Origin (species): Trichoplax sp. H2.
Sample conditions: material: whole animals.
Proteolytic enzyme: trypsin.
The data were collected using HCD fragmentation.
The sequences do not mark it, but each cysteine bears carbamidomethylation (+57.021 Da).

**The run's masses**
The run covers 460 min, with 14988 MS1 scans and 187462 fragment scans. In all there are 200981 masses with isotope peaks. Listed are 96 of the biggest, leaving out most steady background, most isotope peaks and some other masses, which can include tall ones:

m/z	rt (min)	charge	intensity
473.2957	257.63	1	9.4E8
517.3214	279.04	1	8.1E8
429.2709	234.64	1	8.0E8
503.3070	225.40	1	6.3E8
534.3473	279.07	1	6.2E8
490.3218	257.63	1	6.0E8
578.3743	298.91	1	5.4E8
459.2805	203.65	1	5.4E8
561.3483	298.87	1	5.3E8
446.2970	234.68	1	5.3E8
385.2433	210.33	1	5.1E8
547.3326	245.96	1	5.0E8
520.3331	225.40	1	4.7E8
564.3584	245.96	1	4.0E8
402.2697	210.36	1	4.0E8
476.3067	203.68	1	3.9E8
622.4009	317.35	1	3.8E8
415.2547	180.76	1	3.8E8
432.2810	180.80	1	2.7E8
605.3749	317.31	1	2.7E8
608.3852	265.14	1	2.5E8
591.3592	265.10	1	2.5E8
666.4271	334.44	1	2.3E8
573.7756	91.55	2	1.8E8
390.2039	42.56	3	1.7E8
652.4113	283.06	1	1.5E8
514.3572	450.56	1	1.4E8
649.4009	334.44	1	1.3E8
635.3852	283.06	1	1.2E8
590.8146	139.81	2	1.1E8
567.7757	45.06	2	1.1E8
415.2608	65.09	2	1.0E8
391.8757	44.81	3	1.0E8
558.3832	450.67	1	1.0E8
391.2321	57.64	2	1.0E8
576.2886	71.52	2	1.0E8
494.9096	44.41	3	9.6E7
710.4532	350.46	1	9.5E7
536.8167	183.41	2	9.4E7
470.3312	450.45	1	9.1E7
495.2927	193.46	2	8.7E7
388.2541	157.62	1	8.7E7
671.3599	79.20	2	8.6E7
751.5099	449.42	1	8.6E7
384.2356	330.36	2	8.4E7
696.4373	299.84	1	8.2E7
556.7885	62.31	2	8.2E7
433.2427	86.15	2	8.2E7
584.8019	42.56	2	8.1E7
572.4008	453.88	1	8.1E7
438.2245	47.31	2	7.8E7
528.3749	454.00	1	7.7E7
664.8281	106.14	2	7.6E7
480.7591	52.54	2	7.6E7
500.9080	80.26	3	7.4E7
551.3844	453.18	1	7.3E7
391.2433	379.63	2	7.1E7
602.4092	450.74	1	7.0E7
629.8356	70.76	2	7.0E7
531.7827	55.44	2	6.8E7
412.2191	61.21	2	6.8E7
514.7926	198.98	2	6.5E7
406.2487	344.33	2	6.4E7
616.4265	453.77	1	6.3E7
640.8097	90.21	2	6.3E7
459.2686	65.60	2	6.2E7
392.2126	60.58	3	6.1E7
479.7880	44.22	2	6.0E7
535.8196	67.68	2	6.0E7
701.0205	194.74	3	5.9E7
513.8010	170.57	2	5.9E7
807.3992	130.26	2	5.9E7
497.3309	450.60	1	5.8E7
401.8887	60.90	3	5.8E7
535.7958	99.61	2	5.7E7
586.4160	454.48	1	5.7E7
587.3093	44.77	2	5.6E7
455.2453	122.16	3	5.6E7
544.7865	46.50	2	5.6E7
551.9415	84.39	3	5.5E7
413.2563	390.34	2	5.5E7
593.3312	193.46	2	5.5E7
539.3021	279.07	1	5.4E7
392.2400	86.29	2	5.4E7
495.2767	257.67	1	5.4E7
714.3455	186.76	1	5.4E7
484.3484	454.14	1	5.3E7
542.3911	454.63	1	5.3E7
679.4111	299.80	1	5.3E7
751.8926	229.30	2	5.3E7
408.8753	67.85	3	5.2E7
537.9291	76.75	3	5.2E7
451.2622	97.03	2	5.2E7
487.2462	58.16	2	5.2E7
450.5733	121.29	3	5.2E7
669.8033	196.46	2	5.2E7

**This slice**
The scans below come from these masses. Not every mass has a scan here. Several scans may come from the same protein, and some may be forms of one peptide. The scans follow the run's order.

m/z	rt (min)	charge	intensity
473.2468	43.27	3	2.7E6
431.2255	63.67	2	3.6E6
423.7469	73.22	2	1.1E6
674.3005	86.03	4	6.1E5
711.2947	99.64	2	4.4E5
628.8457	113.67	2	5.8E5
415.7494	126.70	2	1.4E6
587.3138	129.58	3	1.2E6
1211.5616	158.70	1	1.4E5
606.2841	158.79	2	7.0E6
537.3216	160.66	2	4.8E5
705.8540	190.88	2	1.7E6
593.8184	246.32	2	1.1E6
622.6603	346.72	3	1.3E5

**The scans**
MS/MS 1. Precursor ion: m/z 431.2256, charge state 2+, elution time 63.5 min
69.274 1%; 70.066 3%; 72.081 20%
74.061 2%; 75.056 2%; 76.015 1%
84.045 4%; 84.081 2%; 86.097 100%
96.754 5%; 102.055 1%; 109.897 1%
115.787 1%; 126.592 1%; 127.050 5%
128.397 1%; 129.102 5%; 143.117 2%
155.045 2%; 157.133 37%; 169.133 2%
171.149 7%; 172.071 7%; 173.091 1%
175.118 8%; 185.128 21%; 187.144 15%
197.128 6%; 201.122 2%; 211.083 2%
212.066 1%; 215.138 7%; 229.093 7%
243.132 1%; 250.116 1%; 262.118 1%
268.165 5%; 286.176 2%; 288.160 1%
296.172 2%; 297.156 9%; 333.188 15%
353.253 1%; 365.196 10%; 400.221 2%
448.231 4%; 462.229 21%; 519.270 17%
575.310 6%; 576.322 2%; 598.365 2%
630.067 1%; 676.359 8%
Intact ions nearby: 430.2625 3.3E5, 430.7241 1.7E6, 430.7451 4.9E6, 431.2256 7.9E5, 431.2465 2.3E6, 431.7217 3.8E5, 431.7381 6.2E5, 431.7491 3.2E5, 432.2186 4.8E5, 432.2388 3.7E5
Leading candidate: AQSLEASR, probability 0.60 / GNGIACIR picked at isotope +1, probability 0.10 / something unlisted, probability 0.30
Fragment ions, taking the likeliest candidate:
- y1, 175.118
- y3, 333.188
- y4, 462.229
- y5, 575.310
- y5^2, 288.160
- b4, 400.221
- immonium E-H2O, 84.045
- immonium L/I, 86.097
- immonium E, 102.055

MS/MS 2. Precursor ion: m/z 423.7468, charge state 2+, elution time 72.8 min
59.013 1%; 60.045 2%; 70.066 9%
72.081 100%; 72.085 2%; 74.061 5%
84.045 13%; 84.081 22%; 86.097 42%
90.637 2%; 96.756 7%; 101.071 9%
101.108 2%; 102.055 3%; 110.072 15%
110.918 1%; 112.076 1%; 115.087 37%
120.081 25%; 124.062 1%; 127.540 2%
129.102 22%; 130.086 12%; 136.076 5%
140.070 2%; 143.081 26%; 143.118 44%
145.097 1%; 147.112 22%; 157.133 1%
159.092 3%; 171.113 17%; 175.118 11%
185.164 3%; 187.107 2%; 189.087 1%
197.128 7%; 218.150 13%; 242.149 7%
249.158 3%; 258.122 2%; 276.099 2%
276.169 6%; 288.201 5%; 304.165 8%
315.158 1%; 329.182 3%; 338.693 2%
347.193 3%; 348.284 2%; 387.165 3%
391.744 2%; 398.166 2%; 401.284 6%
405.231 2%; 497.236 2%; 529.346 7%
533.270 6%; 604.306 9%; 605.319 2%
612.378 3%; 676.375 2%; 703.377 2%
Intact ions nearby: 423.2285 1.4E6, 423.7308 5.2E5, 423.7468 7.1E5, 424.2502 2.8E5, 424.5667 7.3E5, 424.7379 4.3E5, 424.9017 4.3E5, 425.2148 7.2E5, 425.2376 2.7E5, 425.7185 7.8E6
Leading candidate: AVM(ox)QLIR, probability 0.98
Fragment ions:
- y1, 175.118
- y2, 288.201
- y3, 401.284
- y4, 529.346
- y5, 676.375
- y5^2, 338.693
- b2, 171.113
- y5-CH4SO, 612.378
- a2, 143.118
- parent-CH4SO^2, 391.744
- internal M(ox)Q, 276.099
- immonium V, 72.081
- immonium Q-NH3, 84.045
- immonium L/I, 86.097
- immonium Q, 101.071
Probably mixed in: AAVAWEAK [z=2] - b2 143.081, y1 147.112, y2 218.150, b3 242.149, y3 347.193, y4 533.270, y5 604.306, y6 703.377

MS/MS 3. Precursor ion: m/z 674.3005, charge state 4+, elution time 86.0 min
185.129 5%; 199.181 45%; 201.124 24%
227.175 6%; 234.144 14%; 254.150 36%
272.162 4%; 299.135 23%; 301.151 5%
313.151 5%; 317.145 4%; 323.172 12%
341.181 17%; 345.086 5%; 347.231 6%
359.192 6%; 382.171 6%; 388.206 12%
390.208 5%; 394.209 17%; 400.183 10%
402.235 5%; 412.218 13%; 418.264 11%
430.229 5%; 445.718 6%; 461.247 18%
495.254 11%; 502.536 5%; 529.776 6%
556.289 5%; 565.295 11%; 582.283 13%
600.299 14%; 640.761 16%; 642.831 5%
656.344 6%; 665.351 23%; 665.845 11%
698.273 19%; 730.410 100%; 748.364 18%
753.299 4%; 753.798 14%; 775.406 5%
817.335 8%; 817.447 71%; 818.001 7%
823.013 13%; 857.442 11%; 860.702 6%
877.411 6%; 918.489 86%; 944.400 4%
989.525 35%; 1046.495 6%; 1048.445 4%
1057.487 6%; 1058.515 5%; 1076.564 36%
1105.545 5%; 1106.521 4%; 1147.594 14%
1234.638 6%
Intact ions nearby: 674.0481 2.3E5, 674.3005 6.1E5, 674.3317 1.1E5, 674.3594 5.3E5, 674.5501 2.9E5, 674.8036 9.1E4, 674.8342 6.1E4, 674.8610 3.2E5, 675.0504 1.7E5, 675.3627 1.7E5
Leading candidate: IINEEHGTYIQDCDDDGEKAAGSR picked at isotope +1, probability 0.90
Fragment ions:
- y4, 390.208
- y5, 461.247
- y8, 775.406
- y8^2, 388.206
- y9^2, 445.718
- y12^2, 640.761
- y13^2, 698.273
- y22^3, 823.013
- y23^3, 860.702
- b2, 227.175
- b9, 1057.487
- y14-H2O^2, 753.299
- y14-NH3^2, 753.798
- b5-NH3, 582.283
- b8-NH3, 877.411
- a2, 199.181

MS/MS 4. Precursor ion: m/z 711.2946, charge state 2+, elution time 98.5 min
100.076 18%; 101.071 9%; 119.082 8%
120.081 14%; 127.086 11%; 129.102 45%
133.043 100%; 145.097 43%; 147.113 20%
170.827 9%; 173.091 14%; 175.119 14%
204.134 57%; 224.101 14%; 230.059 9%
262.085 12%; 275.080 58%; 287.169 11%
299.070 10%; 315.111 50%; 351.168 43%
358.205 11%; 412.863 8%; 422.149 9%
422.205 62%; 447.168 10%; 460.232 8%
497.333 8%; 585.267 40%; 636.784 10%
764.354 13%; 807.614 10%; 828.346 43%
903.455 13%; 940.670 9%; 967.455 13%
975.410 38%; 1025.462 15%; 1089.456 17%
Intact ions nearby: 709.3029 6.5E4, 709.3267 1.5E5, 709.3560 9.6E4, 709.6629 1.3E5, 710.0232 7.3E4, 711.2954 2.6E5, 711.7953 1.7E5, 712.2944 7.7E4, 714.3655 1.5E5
Leading candidate: ATCNFDQYAM(ox)GK, probability 0.99
Fragment ions:
- y1, 147.113
- y2, 204.134
- y3, 351.168
- y4, 422.205
- y5, 585.267
- y7, 828.346
- y8, 975.410
- y9, 1089.456
- b2, 173.091
- b4, 447.168
- y1-H2O, 129.102
- y3-CH4SO, 287.169
- y4-CH4SO, 358.205
- y7-CH4SO, 764.354
- y9-CH4SO, 1025.462
- b3-H2O, 315.111
- a2, 145.097
- internal TC, 262.085
- internal CN, 275.080
- internal CNF, 422.149
- immonium Q, 101.071
- immonium F, 120.081
- immonium C(cam), 133.043

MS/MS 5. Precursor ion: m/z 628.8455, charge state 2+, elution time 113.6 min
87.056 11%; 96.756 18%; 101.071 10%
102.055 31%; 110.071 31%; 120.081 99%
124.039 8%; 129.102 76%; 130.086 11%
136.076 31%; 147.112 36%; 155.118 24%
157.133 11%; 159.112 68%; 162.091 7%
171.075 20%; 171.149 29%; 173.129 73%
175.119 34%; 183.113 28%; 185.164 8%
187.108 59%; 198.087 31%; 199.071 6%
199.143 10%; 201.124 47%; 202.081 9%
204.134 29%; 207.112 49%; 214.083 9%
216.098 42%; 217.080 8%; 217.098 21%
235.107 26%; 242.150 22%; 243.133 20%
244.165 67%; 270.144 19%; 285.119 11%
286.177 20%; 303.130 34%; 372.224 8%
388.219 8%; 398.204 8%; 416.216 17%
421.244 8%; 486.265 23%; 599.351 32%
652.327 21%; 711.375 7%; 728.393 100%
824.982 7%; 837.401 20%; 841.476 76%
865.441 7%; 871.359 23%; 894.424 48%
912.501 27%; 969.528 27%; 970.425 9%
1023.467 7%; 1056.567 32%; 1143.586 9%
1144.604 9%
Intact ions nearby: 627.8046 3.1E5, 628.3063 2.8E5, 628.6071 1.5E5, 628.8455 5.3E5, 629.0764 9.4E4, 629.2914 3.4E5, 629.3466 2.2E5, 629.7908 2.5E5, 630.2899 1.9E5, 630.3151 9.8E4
Leading candidate: LSSGAIELNQPK, probability 0.99
Fragment ions:
- y1, 147.112
- y2, 244.165
- y3, 372.224
- y4, 486.265
- y5, 599.351
- y6, 728.393
- y7, 841.476
- y7^2, 421.244
- y8, 912.501
- y9, 969.528
- y10, 1056.567
- y11, 1143.586
- b2, 201.124
- b5, 416.216
- y1-H2O, 129.102
- y1-NH3, 130.086
- y6-NH3, 711.375
- b2-H2O, 183.113
- b3-H2O, 270.144
- b5-H2O, 398.204
- a2, 173.129
- a5, 388.219
- internal SGA-H2O, 198.087
- internal SGA, 216.098
- internal GAI, 242.150
- internal SSGA, 303.130
- immonium N, 87.056
- immonium Q, 101.071
- immonium E, 102.055

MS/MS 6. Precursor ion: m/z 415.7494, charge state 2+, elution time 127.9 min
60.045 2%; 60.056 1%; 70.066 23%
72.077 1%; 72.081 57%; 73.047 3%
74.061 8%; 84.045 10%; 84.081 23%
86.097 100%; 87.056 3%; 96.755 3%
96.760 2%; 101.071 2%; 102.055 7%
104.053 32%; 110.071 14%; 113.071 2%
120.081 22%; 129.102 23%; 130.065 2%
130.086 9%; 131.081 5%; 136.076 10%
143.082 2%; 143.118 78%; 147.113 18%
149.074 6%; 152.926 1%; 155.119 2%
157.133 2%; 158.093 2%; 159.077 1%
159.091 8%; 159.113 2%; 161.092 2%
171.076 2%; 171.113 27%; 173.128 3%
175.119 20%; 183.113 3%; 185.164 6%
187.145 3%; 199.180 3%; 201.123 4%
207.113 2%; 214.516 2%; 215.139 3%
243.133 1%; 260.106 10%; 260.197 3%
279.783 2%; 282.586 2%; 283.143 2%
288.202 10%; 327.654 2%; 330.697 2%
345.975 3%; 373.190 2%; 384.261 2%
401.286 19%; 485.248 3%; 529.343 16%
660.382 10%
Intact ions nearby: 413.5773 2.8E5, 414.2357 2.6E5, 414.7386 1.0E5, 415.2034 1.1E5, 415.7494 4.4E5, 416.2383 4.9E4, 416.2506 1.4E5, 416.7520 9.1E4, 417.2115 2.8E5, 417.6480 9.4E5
Against scan 2, the neutral mass is about 15.99 Da lighter. The peaks in common include scan 2's b2, y1, y2, y3 and y4. Moved by the same mass, divided by the ion's charge: scan 2's y5 to 660.382, y5^2 to 330.697.
Leading candidate: AVMQLIR, probability 0.95
Fragment ions:
- y1, 175.119
- y2, 288.202
- y3, 401.286
- y4, 529.343
- y5, 660.382
- y5^2, 330.697
- b2, 171.113
- y1-NH3, 158.093
- y3-NH3, 384.261
- a2, 143.118
- internal MQ, 260.106
- internal MQL, 373.190
- immonium V, 72.081
- immonium Q-NH3, 84.045
- immonium L/I, 86.097
- immonium Q, 101.071
- immonium M, 104.053

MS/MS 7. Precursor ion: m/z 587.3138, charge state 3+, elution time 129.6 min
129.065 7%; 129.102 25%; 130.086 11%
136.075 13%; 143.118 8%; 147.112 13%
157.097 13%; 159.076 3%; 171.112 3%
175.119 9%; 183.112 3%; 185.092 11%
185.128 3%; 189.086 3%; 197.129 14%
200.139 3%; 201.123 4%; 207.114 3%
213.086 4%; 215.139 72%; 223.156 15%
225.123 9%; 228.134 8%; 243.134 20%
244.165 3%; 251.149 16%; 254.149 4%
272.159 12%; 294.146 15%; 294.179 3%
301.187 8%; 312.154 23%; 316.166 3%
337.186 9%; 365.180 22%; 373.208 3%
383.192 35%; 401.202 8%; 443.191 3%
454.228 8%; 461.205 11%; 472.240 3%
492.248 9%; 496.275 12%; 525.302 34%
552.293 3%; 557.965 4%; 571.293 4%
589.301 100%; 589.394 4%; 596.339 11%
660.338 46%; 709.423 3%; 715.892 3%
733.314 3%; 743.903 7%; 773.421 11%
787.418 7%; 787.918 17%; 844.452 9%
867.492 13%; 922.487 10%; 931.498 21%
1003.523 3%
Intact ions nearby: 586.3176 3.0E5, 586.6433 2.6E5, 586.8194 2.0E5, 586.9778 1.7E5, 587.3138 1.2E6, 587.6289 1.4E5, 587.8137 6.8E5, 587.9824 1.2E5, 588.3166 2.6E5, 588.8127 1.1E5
Leading candidate: none found

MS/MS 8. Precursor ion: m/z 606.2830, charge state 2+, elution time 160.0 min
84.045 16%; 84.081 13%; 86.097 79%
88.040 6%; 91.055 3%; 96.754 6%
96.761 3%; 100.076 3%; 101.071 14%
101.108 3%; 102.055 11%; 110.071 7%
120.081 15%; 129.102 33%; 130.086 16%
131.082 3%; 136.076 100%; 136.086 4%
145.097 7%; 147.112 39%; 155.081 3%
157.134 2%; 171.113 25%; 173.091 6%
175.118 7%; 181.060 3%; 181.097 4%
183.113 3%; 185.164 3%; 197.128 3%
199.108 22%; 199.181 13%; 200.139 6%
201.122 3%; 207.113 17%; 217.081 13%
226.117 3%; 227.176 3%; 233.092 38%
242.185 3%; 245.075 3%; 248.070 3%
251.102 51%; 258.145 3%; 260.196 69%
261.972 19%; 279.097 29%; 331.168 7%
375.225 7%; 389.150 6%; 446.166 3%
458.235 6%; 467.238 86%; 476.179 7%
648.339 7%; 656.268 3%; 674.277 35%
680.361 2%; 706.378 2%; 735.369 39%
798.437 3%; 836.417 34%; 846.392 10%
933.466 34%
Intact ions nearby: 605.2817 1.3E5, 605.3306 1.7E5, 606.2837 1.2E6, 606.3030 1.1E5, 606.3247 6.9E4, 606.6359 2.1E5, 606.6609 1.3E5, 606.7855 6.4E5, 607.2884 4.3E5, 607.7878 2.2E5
Leading candidate: YDPTSCLDIK, probability 0.99
Fragment ions:
- y1, 147.112
- y2, 260.196
- y3, 375.225
- y5, 648.339
- y6, 735.369
- y7, 836.417
- y8, 933.466
- y8^2, 467.238
- b2, 279.097
- y1-H2O, 129.102
- y1-NH3, 130.086
- y2-H2O, 242.185
- y8-H2O^2, 458.235
- a2, 251.102
- internal PT-CO, 171.113
- internal PT-H2O, 181.097
- internal PT, 199.108
- internal SC, 248.070
- internal CLD, 389.150
- internal SCLD, 476.179
- internal PTSCLD, 674.277
- immonium K-NH3, 84.081
- immonium L/I, 86.097
- immonium D, 88.040
- immonium K, 101.108
- immonium Y, 136.076

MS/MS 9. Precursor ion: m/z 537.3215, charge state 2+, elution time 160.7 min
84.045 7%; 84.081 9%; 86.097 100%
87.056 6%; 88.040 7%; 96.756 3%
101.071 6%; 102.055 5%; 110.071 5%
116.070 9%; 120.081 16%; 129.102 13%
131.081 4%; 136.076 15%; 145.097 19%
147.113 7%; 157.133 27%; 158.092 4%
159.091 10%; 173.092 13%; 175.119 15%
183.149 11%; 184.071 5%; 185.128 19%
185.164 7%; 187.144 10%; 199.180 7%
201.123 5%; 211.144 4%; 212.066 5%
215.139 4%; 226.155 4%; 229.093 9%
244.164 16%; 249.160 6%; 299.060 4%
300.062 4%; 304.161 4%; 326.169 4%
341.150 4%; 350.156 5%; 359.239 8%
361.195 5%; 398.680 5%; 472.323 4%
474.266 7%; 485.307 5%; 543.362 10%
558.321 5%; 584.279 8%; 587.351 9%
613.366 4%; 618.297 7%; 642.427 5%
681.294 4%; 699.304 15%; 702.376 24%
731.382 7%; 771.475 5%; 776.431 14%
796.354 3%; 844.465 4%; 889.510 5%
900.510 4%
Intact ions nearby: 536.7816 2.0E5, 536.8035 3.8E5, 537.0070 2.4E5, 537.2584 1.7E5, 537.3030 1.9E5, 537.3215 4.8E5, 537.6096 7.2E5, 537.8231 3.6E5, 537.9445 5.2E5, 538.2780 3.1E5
Leading candidate: ALIYQAGLPK, probability 0.99
Fragment ions:
- y1, 147.113
- y2, 244.164
- y5, 485.307
- y6, 613.366
- y7, 776.431
- y8, 889.510
- b2, 185.128
- y1-H2O, 129.102
- y2-H2O, 226.155
- a2, 157.133
- immonium Q-NH3, 84.045
- immonium K-NH3, 84.081
- immonium L/I, 86.097
- immonium Q, 101.071
- immonium Y, 136.076
Probably mixed in: SREPNDPIDIDLAR [z=3] - y1 175.119, y3 359.239, y4 474.266, b5 584.279, y5 587.351, b6 699.304, y6 702.376, b7 796.354

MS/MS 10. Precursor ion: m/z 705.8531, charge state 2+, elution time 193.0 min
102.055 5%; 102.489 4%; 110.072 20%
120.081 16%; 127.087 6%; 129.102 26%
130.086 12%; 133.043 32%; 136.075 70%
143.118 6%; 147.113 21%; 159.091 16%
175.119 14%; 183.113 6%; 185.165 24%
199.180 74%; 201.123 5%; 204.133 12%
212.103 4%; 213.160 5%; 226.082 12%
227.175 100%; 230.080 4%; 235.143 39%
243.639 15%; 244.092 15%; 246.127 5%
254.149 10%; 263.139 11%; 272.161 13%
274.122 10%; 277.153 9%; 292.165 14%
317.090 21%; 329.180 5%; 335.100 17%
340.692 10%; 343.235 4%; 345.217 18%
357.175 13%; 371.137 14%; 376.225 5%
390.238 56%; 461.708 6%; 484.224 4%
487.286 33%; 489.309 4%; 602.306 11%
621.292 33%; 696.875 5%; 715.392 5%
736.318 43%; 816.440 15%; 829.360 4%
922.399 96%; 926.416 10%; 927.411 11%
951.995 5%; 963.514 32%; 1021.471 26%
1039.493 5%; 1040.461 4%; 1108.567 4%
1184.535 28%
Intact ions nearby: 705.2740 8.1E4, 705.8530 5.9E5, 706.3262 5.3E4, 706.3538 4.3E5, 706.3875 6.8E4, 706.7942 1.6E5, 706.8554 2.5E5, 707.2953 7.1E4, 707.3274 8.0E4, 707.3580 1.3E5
Leading candidate: SSCIFTIDPATAK, probability 0.99
Fragment ions:
- y1, 147.113
- y4, 390.238
- y5, 487.286
- y6, 602.306
- y7, 715.392
- y8, 816.440
- y9, 963.514
- b3, 335.100
- b9, 1021.471
- y1-H2O, 129.102
- y1-NH3, 130.086
- y2-NH3, 201.123
- b3-H2O, 317.090
- immonium F, 120.081
- immonium C(cam), 133.043

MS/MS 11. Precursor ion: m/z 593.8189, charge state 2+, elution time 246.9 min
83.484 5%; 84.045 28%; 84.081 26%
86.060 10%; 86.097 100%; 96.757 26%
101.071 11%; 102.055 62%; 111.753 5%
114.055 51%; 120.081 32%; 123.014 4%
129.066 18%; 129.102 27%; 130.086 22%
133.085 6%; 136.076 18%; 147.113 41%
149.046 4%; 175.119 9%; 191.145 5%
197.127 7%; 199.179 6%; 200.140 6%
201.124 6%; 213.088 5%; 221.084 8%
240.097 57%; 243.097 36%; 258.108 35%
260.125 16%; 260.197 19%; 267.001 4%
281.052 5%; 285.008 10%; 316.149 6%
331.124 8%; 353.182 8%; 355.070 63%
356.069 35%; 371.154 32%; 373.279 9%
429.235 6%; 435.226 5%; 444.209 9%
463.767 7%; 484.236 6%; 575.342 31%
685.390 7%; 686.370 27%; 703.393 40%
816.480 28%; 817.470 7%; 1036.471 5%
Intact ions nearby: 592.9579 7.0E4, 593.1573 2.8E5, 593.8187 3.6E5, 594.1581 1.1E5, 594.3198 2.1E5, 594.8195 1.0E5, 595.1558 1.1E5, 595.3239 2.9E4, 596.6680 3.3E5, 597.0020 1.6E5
Leading candidate: QEVADAAEILK, probability 0.60 / something unlisted, probability 0.40
Fragment ions:
- y1, 147.113
- y2, 260.197
- y3, 373.279
- b2, 258.108
- y1-H2O, 129.102
- y1-NH3, 130.086
- b2-H2O, 240.097
- a1, 101.071
- immonium E-H2O, 84.045
- immonium K-NH3, 84.081
- immonium L/I, 86.097
- immonium E, 102.055

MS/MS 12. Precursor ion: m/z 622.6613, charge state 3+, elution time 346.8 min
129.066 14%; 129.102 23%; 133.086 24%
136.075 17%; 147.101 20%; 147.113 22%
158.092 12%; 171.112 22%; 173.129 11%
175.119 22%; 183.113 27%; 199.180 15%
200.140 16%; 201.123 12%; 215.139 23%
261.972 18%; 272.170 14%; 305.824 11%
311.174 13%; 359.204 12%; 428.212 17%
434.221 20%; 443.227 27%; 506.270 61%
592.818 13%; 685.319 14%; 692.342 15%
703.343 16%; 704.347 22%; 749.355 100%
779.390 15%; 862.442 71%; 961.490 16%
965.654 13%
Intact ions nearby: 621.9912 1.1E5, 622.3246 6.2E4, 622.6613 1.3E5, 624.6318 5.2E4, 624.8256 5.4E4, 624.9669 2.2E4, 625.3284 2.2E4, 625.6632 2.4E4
Leading candidate: no peptide assigned

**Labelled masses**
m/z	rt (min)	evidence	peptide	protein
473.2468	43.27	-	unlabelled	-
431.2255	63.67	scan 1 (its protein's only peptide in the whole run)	AQSLEASR (uncertain)	DH domain-containing protein (B3S744), if the peptide is right (rests on one peptide)
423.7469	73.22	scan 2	AVM(ox)QLIR	Fibrinogen C-terminal domain-containing protein (B3S6P1)
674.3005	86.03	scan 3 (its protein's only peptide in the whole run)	IINEEHGTYIQDCDDDGEKAAGSR picked at isotope +1	RWD domain-containing protein (B3RV63) (rests on one peptide)
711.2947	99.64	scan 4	ATCNFDQYAM(ox)GK	Fibrinogen C-terminal domain-containing protein (B3S6P1)
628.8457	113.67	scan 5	LSSGAIELNQPK	RNB domain-containing protein (B3S5R2)
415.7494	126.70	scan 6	AVMQLIR	Fibrinogen C-terminal domain-containing protein (B3S6P1)
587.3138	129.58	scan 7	unlabelled	-
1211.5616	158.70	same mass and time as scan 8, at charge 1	YDPTSCLDIK	Fibrinogen C-terminal domain-containing protein (B3S6P1)
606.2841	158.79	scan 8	YDPTSCLDIK	Fibrinogen C-terminal domain-containing protein (B3S6P1)
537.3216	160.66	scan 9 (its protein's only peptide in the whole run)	ALIYQAGLPK	RWD domain-containing protein (B3RV63) (rests on one peptide)
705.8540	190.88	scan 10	SSCIFTIDPATAK	RNB domain-containing protein (B3S5R2)
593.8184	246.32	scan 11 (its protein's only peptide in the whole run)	QEVADAAEILK (uncertain)	Uncharacterized protein (B3RSL8), if the peptide is right (rests on one peptide)
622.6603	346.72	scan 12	unlabelled	-

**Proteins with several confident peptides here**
- Scans 2, 4, 6 and 8: 3 peptides of Fibrinogen C-terminal domain-containing protein (TRIADDRAFT_59875, B3S6P1, Trichoplax adhaerens). These scans cover residues 32-41, 126-132 and 142-153 of its 276 residues.
- Scans 3 and 9: 2 peptides of RWD domain-containing protein (TRIADDRAFT_55540, B3RV63, Trichoplax adhaerens). These scans cover residues 252-275 and 315-324 of its 349 residues.
- Scans 5 and 10: 2 peptides of RNB domain-containing protein (TRIADDRAFT_10828, B3S5R2, Trichoplax adhaerens). These scans cover residues 110-122 and 278-289 of its 557 residues.